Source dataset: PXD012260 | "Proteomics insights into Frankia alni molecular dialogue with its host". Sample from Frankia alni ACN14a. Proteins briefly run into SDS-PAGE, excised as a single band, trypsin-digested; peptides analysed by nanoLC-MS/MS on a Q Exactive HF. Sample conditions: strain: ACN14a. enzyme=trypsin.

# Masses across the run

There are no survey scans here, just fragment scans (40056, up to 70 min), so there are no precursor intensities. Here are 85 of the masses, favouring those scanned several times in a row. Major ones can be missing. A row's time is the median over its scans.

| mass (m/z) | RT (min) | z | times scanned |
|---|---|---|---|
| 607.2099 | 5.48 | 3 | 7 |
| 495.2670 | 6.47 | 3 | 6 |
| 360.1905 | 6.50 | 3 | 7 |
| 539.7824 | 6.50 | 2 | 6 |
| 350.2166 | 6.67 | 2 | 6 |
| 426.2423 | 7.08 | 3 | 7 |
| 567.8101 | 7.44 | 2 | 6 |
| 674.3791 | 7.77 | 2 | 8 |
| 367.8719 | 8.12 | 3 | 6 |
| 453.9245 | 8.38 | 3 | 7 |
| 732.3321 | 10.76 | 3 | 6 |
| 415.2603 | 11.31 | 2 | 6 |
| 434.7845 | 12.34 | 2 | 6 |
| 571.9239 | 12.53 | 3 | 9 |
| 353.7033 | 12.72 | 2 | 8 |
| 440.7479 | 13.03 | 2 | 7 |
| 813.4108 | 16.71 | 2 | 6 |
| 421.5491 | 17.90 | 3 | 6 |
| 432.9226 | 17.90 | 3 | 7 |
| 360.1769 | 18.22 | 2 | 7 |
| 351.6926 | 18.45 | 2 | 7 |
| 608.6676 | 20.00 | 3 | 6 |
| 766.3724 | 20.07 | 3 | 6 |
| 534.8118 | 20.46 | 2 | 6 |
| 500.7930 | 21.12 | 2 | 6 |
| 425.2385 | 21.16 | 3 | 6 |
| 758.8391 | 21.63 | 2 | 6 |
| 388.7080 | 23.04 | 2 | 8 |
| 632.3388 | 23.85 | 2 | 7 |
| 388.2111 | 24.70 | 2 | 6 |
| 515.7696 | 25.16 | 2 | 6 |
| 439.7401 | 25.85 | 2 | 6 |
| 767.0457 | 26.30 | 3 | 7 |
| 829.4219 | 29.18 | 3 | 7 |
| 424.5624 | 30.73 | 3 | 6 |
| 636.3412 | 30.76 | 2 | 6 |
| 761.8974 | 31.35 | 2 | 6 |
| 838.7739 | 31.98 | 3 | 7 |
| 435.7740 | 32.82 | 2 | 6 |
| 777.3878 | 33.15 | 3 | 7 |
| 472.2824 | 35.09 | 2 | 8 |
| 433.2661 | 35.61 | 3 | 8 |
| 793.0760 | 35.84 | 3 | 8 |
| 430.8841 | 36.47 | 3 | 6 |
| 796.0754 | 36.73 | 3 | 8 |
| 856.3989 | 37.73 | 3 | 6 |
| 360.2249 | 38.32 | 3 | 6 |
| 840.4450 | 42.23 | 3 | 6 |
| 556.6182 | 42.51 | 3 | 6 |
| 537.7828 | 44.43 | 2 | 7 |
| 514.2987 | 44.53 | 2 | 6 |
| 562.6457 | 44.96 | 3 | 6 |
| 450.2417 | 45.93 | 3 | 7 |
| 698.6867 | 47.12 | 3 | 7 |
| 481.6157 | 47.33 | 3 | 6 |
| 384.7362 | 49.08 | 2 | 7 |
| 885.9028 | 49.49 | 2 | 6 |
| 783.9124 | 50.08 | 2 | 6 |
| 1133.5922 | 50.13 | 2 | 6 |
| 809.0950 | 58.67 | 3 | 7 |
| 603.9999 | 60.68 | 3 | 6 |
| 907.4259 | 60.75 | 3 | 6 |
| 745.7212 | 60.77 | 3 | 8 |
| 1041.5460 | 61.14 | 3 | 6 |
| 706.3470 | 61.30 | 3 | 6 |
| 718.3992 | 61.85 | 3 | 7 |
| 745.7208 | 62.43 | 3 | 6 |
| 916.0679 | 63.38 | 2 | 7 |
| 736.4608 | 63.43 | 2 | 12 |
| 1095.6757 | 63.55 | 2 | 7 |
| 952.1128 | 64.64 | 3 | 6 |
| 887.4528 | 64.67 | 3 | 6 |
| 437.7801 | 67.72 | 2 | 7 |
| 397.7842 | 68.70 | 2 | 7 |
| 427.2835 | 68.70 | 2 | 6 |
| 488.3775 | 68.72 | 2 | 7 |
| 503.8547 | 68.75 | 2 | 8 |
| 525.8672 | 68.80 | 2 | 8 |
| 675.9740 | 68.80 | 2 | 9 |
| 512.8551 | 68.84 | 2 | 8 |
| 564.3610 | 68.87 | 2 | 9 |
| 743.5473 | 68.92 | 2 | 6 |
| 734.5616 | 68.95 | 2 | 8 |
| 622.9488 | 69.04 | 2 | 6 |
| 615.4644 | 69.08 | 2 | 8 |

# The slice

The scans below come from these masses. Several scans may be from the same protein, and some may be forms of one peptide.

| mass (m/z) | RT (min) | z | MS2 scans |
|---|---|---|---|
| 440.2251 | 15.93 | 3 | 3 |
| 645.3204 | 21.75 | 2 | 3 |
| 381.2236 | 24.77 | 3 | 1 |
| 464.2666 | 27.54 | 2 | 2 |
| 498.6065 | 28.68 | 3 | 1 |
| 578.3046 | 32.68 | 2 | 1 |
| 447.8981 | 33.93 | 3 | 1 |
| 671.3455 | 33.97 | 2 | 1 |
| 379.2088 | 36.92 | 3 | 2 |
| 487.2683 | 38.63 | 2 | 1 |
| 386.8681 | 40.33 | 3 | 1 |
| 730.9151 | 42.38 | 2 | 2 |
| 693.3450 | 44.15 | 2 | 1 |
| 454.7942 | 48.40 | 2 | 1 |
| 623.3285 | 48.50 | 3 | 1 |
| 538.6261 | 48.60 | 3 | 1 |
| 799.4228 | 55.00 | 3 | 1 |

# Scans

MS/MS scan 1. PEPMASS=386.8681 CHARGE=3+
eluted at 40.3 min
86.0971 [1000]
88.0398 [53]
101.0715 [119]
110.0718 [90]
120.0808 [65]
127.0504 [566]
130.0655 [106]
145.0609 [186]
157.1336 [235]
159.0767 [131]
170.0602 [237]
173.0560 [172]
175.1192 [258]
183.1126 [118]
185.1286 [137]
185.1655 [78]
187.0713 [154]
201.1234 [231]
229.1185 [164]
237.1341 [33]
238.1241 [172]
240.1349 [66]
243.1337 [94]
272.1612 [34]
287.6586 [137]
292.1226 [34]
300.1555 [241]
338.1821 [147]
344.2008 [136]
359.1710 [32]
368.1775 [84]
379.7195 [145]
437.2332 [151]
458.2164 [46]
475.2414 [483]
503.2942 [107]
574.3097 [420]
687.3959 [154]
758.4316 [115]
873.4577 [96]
Assignments: 175.1192 (y1) | 338.1821 (y2) | 475.2414 (y3) | 238.1241 (y3²⁺) | 574.3097 (y4) | 287.6586 (y4²⁺) | 687.3959 (y5) | 344.2008 (y5²⁺) | 758.4316 (y6) | 379.7195 (y6²⁺) | 873.4577 (y7) | 437.2332 (y7²⁺) | 173.0560 (b2) | 458.2164 (y3-NH3) | 145.0609 (a2) | 157.1336 (int. AL-CO) | 159.0767 (int. DA-CO) | 185.1286 (int. AL) | 187.0713 (int. DA) | 201.1234 (int. DL-CO) | 229.1185 (int. DL) | 237.1341 (int. VH) | 300.1555 (int. LDA) | 86.0971 (imm. L/I) | 88.0398 (imm. D) | 110.0718 (imm. H)
Leading candidate: GDLDALVHYR
Reliability: 0.99
Protein: Dioxygenase (FRAAL0161, Q0RUA3)

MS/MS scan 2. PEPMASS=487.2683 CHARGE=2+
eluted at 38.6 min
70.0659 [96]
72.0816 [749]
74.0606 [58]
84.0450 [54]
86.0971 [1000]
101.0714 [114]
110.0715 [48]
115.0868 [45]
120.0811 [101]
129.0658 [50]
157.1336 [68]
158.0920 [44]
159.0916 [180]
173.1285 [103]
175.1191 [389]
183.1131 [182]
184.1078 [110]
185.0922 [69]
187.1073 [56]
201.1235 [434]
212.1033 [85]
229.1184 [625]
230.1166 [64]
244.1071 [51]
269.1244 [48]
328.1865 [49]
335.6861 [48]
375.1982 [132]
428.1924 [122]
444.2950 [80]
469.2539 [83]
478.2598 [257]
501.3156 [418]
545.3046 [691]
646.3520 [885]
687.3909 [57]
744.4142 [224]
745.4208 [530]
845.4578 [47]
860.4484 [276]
Assignments: 175.1191 (y1) | 375.1982 (y3) | 545.3046 (y5) | 646.3520 (y6) | 745.4208 (y7) | 860.4484 (y8) | 229.1184 (b2) | 328.1865 (b3) | 158.0920 (y1-NH3) | 201.1235 (a2) | 478.2598 (parent-H2O²⁺) | 72.0816 (imm. V) | 74.0606 (imm. T) | 84.0450 (imm. E-H2O) | 86.0971 (imm. L/I)
Leading candidate: LDVTGLAER
Reliability: 0.99
Protein: Thioredoxin domain-containing protein (FRAAL5492, Q0REI5)
Probably co-isolated: QTGWGGLVR (2+), giving 444.2950 (y4) | 501.3156 (y5) | 687.3909 (y6) | 744.4142 (y7) | 845.4578 (y8)

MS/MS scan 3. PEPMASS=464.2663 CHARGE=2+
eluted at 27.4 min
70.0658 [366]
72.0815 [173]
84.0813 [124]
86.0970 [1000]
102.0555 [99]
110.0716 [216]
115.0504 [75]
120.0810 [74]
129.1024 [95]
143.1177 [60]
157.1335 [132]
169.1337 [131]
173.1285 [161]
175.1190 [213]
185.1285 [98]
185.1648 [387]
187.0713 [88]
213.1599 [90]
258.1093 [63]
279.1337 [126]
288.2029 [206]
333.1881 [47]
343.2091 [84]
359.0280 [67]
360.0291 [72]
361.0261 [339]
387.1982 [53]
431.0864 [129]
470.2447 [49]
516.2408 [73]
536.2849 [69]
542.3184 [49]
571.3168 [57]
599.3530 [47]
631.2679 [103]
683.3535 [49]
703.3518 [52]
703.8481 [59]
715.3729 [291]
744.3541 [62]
Assignments: 175.1190 (y1) | 288.2029 (y2) | 571.3168 (y5) | 715.3729 (y7) | 213.1599 (b2) | 185.1648 (a2) | 70.0658 (imm. P) | 72.0815 (imm. V) | 86.0970 (imm. L/I)
Leading candidate: IVGSAPDLR
Reliability: 0.98
Protein: Serine-threonine protein kinase (FRAAL6745, Q0RB20)
Probably co-isolated: LAIDEPDR (2+), giving 185.1285 (b2) | 387.1982 (y3) | 516.2408 (y4) | 631.2679 (y5) | 744.3541 (y6)

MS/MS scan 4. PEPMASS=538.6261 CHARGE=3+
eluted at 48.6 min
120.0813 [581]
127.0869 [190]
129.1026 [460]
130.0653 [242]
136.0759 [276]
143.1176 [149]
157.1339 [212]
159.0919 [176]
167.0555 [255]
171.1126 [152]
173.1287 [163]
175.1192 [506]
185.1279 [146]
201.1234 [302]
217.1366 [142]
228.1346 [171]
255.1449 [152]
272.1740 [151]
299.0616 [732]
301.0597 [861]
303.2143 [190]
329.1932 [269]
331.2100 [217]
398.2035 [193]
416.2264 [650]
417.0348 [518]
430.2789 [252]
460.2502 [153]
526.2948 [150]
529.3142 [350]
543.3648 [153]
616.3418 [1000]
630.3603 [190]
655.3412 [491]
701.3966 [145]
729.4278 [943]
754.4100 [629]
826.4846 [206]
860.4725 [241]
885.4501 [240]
Assignments: 175.1192 (y1) | 272.1740 (y2) | 329.1932 (y3) | 416.2264 (y4) | 529.3142 (y5) | 616.3418 (y6) | 729.4278 (y7) | 860.4725 (y8) | 655.3412 (b6) | 754.4100 (b7) | 885.4501 (b8) | 255.1449 (y2-NH3) | 201.1234 (a2) | 398.2035 (int. PSNV)
Leading candidate: DLKPSNVMLSLSGPR
Reliability: 0.99
Protein: Serine-threonine protein kinase (FRAAL6745, Q0RB20)

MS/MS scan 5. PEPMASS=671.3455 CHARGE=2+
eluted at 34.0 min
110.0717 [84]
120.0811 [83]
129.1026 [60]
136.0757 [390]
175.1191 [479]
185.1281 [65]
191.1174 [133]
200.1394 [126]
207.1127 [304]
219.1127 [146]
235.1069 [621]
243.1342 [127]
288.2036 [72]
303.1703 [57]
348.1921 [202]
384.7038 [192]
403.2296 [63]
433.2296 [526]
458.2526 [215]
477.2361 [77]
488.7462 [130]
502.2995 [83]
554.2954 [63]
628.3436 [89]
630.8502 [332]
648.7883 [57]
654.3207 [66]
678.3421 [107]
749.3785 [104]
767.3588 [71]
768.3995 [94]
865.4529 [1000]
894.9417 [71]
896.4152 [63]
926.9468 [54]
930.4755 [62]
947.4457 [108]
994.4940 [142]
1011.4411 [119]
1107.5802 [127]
Assignments: 175.1191 (y1) | 403.2296 (y3) | 502.2995 (y4) | 768.3995 (y6) | 384.7038 (y6²⁺) | 865.4529 (y7) | 433.2296 (y7²⁺) | 994.4940 (y8) | 1107.5802 (y9) | 554.2954 (y9²⁺) | 235.1069 (b2) | 348.1921 (b3) | 477.2361 (b4) | 488.7462 (y8-H2O²⁺) | 207.1127 (a2) | 185.1281 (int. AL) | 243.1342 (int. LE) | 110.0717 (imm. H) | 136.0757 (imm. Y)
Leading candidate: YALEPHEVLDR
Reliability: 0.99
Protein: Thioredoxin domain-containing protein (FRAAL5492, Q0REI5)

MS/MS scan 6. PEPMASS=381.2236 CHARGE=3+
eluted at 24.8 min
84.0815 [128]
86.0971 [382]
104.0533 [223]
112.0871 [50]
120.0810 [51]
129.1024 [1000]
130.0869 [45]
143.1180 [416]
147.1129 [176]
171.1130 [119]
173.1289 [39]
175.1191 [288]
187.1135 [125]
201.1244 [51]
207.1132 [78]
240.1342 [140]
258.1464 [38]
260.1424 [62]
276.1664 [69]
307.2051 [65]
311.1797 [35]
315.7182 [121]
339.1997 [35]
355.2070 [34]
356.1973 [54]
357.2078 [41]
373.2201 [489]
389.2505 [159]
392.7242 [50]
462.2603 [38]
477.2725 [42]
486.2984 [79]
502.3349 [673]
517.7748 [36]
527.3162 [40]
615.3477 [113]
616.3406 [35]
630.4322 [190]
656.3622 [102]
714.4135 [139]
Assignments: 175.1191 (y1) | 276.1664 (y2) | 373.2201 (y3) | 187.1135 (y3²⁺) | 615.3477 (y5) | 714.4135 (y6) | 171.1130 (b2) | 527.3162 (b5) | 656.3622 (b6) | 355.2070 (y3-H2O) | 356.1973 (y3-NH3) | 477.2725 (y8-H2O²⁺) | 143.1180 (a2) | 240.1342 (int. EK-H2O) | 258.1464 (int. EK) | 84.0815 (imm. K-NH3) | 86.0971 (imm. L/I) | 112.0871 (imm. R-NH3)
Leading candidate: AVEKVEIPTR
Reliability: 0.99
Protein: Uncharacterized protein (FRAAL1793, Q0RPT4)

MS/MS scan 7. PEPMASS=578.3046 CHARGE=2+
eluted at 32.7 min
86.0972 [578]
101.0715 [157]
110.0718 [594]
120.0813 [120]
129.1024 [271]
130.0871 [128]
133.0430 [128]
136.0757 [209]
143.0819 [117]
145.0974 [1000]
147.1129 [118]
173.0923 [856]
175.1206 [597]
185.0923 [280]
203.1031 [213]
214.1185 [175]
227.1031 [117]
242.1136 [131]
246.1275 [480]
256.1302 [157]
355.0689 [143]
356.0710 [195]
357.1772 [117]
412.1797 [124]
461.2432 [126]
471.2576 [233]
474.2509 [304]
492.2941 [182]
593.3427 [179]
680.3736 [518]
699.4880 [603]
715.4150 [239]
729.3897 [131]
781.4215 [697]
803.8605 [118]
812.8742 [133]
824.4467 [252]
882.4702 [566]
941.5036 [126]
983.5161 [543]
Assignments: 175.1206 (y1) | 492.2941 (y4) | 593.3427 (y5) | 680.3736 (y6) | 781.4215 (y7) | 882.4702 (y8) | 983.5161 (y9) | 173.0923 (b2) | 256.1302 (b3-H2O) | 357.1772 (b4-H2O) | 145.0974 (a2) | 185.0923 (int. TT-H2O) | 203.1031 (int. TT) | 86.0972 (imm. L/I) | 120.0813 (imm. F)
Leading candidate: TATTTSTFGLR
Reliability: 0.99
Protein: Uncharacterized protein (FRAAL1793, Q0RPT4)

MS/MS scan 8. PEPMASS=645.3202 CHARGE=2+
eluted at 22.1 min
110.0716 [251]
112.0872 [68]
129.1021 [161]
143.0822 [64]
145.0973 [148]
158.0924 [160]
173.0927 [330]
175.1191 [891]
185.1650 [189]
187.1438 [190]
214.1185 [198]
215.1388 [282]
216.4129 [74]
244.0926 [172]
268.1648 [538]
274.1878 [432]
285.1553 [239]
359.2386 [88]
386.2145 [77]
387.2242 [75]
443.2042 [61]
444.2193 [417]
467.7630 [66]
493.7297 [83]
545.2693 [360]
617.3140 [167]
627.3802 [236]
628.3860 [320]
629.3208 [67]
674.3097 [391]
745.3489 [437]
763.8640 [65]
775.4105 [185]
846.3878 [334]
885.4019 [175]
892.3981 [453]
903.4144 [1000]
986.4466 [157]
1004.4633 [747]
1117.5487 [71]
Assignments: 175.1191 (y1) | 444.2193 (y4) | 545.2693 (y5) | 674.3097 (y6) | 745.3489 (y7) | 846.3878 (y8) | 903.4144 (y9) | 1004.4633 (y10) | 1117.5487 (y11) | 173.0927 (b2) | 387.2242 (b4) | 158.0924 (y1-NH3) | 885.4019 (y9-H2O) | 443.2042 (y9-H2O²⁺) | 986.4466 (y10-H2O) | 493.7297 (y10-H2O²⁺) | 268.1648 (b3-H2O) | 145.0973 (a2) | 187.1438 (int. TL-CO) | 215.1388 (int. TL) | 112.0872 (imm. R-NH3)
Leading candidate: ATLTGTAETPGDR
Reliability: 0.99
Protein: Raf kinase inhibitor homologous protein (FRAAL3983, Q0RIP3)

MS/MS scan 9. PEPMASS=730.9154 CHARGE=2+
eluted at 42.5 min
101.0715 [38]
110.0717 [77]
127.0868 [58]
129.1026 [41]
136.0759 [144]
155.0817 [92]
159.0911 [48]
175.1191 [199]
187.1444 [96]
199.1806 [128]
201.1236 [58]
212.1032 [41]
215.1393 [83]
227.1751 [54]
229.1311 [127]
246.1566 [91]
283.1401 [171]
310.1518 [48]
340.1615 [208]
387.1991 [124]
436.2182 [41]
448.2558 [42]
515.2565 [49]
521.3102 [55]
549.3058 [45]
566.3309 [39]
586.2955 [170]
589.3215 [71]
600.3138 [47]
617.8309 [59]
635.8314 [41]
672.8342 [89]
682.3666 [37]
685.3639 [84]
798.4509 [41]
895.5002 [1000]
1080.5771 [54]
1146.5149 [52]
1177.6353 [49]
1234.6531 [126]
Assignments: 175.1191 (y1) | 387.1991 (y3) | 515.2565 (y4) | 586.2955 (y5) | 685.3639 (y6) | 798.4509 (y7) | 895.5002 (y8) | 448.2558 (y8²⁺) | 1080.5771 (y10) | 1177.6353 (y11) | 589.3215 (y11²⁺) | 1234.6531 (y12) | 617.8309 (y12²⁺) | 227.1751 (b2) | 566.3309 (b6) | 549.3058 (b6-NH3) | 199.1806 (a2) | 127.0868 (int. GP-CO) | 155.0817 (int. GP) | 212.1032 (int. GPG) | 283.1401 (int. PGQ) | 340.1615 (int. GPGQ) | 101.0715 (imm. Q)
Leading candidate: LLGPGQPLVAQPDR
Reliability: 0.99
Protein: Dioxygenase (FRAAL0161, Q0RUA3)

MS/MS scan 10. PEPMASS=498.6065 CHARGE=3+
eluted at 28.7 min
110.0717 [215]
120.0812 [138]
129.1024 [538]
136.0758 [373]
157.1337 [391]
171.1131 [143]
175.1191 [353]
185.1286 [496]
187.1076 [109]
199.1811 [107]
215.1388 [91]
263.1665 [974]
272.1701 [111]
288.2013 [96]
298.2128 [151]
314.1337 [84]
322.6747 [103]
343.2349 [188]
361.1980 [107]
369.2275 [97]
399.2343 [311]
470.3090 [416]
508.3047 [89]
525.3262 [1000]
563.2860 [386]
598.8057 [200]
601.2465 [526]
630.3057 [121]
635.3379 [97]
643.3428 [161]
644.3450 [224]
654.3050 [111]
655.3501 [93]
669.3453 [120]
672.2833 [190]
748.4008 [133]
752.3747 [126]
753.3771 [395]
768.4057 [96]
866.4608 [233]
Assignments: 175.1191 (y1) | 272.1701 (y2) | 525.3262 (y4) | 263.1665 (y4²⁺) | 563.2860 (y10²⁺) | 598.8057 (y11²⁺) | 655.3501 (y12²⁺) | 185.1286 (b2) | 298.2128 (b3) | 508.3047 (y4-NH3) | 157.1337 (a2) | 314.1337 (int. PTD) | 601.2465 (int. PTDTAD)
Leading candidate: LAIAPTDTADPRPR
Reliability: 0.90
Protein: TetR family transcriptional regulator (FRAAL4751, Q0RGJ5)

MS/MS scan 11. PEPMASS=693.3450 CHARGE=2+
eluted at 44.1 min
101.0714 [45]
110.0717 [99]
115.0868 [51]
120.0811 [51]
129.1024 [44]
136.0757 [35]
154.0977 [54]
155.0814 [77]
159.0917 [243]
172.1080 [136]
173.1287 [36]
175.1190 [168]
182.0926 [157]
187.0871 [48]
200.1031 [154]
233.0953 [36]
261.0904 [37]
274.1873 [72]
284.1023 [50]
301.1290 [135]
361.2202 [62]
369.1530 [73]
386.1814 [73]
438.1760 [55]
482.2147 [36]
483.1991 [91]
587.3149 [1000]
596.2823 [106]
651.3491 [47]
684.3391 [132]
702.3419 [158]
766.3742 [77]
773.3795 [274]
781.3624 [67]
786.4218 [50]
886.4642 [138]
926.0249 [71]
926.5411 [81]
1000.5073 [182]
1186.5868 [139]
Assignments: 175.1190 (y1) | 274.1873 (y2) | 361.2202 (y3) | 587.3149 (y5) | 702.3419 (y6) | 773.3795 (y7) | 886.4642 (y8) | 1000.5073 (y9) | 1186.5868 (y10) | 200.1031 (b2) | 386.1814 (b3) | 182.0926 (b2-H2O) | 369.1530 (b3-NH3) | 482.2147 (b4-H2O) | 483.1991 (b4-NH3) | 596.2823 (b5-NH3) | 781.3624 (b7-H2O) | 101.0714 (a1) | 172.1080 (a2) | 301.1290 (int. WN) | 159.0917 (imm. W)
Leading candidate: QAWNLADPESVR
Reliability: 0.99
Protein: Thioredoxin domain-containing protein (FRAAL5492, Q0REI5)

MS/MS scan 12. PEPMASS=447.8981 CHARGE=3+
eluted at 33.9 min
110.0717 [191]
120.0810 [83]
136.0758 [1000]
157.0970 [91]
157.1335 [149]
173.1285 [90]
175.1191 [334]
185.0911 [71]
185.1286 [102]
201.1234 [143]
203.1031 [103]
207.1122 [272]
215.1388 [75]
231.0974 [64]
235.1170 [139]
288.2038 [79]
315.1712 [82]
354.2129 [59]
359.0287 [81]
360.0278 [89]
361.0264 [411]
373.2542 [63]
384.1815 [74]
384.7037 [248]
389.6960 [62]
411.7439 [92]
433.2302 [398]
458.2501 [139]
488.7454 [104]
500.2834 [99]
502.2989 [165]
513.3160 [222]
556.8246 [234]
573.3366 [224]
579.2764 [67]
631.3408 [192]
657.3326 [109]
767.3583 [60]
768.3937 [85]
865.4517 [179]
The same neutral mass as scan 5, at another charge and at about the same time. The peaks in common include that scan's y1, y4, y6, y6²⁺, y7 and y7²⁺.
Assignments: 175.1191 (y1) | 502.2989 (y4) | 631.3408 (y5) | 768.3937 (y6) | 384.7037 (y6²⁺) | 865.4517 (y7) | 433.2302 (y7²⁺) | 488.7454 (y8-H2O²⁺) | 207.1122 (a2) | 157.1335 (int. AL-CO) | 185.1286 (int. AL) | 235.1170 (int. PH) | 110.0717 (imm. H) | 136.0758 (imm. Y)
Leading candidate: YALEPHEVLDR
Reliability: 0.99
Protein: Thioredoxin domain-containing protein (FRAAL5492, Q0REI5)

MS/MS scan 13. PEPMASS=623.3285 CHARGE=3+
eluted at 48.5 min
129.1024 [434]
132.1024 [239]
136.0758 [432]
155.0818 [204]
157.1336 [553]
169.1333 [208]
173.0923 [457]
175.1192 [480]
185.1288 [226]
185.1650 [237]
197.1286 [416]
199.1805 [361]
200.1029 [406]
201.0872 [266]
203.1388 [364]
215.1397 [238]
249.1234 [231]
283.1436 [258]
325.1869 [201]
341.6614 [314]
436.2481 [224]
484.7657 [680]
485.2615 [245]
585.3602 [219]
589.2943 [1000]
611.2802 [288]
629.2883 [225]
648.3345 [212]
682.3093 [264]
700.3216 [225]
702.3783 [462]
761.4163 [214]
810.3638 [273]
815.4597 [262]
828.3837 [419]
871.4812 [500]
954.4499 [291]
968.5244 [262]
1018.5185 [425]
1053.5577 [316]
Assignments: 175.1192 (y1) | 589.2943 (y5) | 702.3783 (y6) | 815.4597 (y7) | 954.4499 (b8) | 283.1436 (a2) | 136.0758 (imm. Y)
Leading candidate: YFATKEDVVLLGVEER
Reliability: 0.90
Protein: TetR family transcriptional regulator (FRAAL4751, Q0RGJ5)

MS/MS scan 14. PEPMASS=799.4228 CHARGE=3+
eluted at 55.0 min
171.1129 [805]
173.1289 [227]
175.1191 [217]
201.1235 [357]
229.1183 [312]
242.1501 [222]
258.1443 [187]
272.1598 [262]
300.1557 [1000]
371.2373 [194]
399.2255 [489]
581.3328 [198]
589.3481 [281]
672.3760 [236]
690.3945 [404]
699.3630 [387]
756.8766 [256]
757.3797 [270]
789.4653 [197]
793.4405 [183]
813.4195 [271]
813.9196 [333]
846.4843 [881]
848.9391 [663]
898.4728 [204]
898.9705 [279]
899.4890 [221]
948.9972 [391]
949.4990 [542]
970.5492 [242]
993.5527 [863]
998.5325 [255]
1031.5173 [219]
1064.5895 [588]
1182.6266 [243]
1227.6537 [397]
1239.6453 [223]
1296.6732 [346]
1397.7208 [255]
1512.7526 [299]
Assignments: 672.3760 (y5) | 970.5492 (y8) | 1182.6266 (y10) | 1239.6453 (y11) | 1296.6732 (y12) | 1397.7208 (y13) | 699.3630 (y13²⁺) | 1512.7526 (y14) | 756.8766 (y14²⁺) | 813.4195 (y15²⁺) | 848.9391 (y16²⁺) | 898.4728 (y17²⁺) | 948.9972 (y18²⁺) | 998.5325 (y19²⁺) | 171.1129 (b2) | 300.1557 (b3) | 399.2255 (b4) | 258.1443 (y2-H2O) | 581.3328 (b6-H2O) | 272.1598 (a3) | 173.1289 (int. VT-CO) | 201.1235 (int. VT) | 229.1183 (int. EV) | 757.3797 (y14²⁺+i) | 813.9196 (y15²⁺+i) | 898.9705 (y17²⁺+i) | 949.4990 (y18²⁺+i)
Leading candidate: GLEVVTVALDTGGPDAARPWIEK as its M+2 isotope
Reliability: 0.90
Protein: Thioredoxin domain-containing protein (FRAAL5492, Q0REI5)

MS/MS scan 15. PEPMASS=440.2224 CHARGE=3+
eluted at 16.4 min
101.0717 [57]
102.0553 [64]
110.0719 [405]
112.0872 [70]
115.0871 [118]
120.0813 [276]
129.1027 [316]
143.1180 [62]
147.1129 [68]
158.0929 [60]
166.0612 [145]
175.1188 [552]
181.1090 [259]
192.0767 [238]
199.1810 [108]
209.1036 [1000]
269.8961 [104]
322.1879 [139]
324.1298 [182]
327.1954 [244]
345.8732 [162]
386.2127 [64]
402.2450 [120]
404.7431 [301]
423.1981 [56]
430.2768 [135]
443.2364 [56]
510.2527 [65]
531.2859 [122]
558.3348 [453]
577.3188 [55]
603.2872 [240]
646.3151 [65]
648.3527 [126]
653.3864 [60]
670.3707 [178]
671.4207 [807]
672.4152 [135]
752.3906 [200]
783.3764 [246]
Assignments: 175.1188 (y1) | 402.2450 (y4) | 531.2859 (y5) | 646.3151 (y6) | 783.3764 (y7) | 510.2527 (y9²⁺) | 603.2872 (y11²⁺) | 158.0929 (y1-NH3) | 143.1180 (a2) | 324.1298 (int. GEH) | 423.1981 (int. GEHV) | 102.0553 (imm. E) | 110.0719 (imm. H) | 112.0872 (imm. R-NH3)
Leading candidate: LGEHVHDEGLGR
Reliability: 0.99
Protein: Cytochrome P450 (Sca-2) (cytP-450sca-2, Q0RID2)
Probably co-isolated: AHIQALAR (2+), giving 209.1036 (b2) | 322.1879 (b3) | 430.2768 (y4) | 558.3348 (y5) | 671.4207 (y6)

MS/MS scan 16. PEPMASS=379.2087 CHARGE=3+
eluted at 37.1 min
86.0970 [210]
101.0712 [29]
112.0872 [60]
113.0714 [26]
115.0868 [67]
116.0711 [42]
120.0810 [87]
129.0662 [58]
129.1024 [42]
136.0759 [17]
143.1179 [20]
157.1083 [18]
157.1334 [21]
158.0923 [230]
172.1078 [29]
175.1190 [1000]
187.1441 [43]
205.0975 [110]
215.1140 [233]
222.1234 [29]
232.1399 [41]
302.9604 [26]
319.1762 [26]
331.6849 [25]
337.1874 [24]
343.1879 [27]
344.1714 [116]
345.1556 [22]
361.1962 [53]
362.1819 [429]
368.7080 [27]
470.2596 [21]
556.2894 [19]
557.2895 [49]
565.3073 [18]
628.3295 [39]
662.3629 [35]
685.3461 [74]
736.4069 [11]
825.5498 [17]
Assignments: no ion series assigned
Leading candidate: no confident match

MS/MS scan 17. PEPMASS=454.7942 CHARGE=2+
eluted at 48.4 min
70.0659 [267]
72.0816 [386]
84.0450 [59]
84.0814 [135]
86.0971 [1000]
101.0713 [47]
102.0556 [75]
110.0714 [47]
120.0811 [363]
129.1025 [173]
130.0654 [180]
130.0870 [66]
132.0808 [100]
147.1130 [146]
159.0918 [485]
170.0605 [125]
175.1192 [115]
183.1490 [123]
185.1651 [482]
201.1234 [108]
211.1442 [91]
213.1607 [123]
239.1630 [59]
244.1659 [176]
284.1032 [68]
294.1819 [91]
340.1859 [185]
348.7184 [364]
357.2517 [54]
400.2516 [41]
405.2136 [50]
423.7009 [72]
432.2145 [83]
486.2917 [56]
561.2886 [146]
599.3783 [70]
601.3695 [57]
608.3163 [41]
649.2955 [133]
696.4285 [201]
Assignments: 147.1130 (y1) | 244.1659 (y2) | 357.2517 (y3) | 486.2917 (y4) | 599.3783 (y5) | 696.4285 (y6) | 348.7184 (y6²⁺) | 213.1607 (b2) | 129.1025 (y1-H2O) | 130.0870 (y1-NH3) | 185.1651 (a2) | 183.1490 (int. LP-CO) | 211.1442 (int. LP) | 340.1859 (int. PLE) | 70.0659 (imm. P) | 72.0816 (imm. V) | 84.0450 (imm. E-H2O) | 84.0814 (imm. K-NH3) | 86.0971 (imm. L/I) | 102.0556 (imm. E)
Leading candidate: VLPLELPK
Reliability: 0.99
Protein: NACHT domain-containing protein (FRAAL3954, Q0RIR9)

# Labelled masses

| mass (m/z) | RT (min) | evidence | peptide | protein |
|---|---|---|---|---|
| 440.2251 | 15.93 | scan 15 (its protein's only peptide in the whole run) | LGEHVHDEGLGR | cytP-450sca-2 (rests on one peptide) |
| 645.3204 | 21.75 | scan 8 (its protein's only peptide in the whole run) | ATLTGTAETPGDR | Raf kinase inhibitor homologous protein (Q0RIP3) (rests on one peptide) |
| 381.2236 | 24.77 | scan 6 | AVEKVEIPTR | Uncharacterized protein (Q0RPT4) |
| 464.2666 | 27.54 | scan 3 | IVGSAPDLR | Serine-threonine protein kinase (Q0RB20) |
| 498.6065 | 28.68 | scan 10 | LAIAPTDTADPRPR | TetR family transcriptional regulator (Q0RGJ5) |
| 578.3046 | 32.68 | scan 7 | TATTTSTFGLR | Uncharacterized protein (Q0RPT4) |
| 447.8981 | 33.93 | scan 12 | YALEPHEVLDR | Thioredoxin domain-containing protein (Q0REI5) |
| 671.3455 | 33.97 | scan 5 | YALEPHEVLDR | Thioredoxin domain-containing protein (Q0REI5) |
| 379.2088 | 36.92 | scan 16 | not assigned | - |
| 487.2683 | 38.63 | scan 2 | LDVTGLAER | Thioredoxin domain-containing protein (Q0REI5) |
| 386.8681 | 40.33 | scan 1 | GDLDALVHYR | Dioxygenase (Q0RUA3) |
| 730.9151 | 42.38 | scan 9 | LLGPGQPLVAQPDR | Dioxygenase (Q0RUA3) |
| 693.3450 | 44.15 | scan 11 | QAWNLADPESVR | Thioredoxin domain-containing protein (Q0REI5) |
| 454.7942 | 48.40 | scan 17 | VLPLELPK | NACHT domain-containing protein (Q0RIR9) |
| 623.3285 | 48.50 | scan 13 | YFATKEDVVLLGVEER | TetR family transcriptional regulator (Q0RGJ5) |
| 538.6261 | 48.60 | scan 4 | DLKPSNVMLSLSGPR | Serine-threonine protein kinase (Q0RB20) |
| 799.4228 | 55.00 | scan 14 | GLEVVTVALDTGGPDAARPWIEK as its M+2 isotope | Thioredoxin domain-containing protein (Q0REI5) |

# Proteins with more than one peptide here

- Scans 1 and 9: 2 peptides of Dioxygenase (FRAAL0161, Q0RUA3). These scans cover residues 90-103 and 194-203 of its 264 residues.
- Scans 2, 5, 11, 12 and 14: 4 peptides of Thioredoxin domain-containing protein (FRAAL5492, Q0REI5). These scans cover residues 39-47, 131-153, 252-262 and 312-323 of its 350 residues.
- Scans 3 and 4: 2 peptides of Serine-threonine protein kinase (FRAAL6745, Q0RB20). These scans cover residues 164-178 and 251-259 of its 712 residues.
- Scans 6 and 7: 2 peptides of Uncharacterized protein (FRAAL1793, Q0RPT4). These scans cover residues 46-55 and 178-188 of its 446 residues.
- Scans 10 and 13: 2 peptides of TetR family transcriptional regulator (FRAAL4751, Q0RGJ5). These scans cover residues 40-55 and 130-143 of its 182 residues.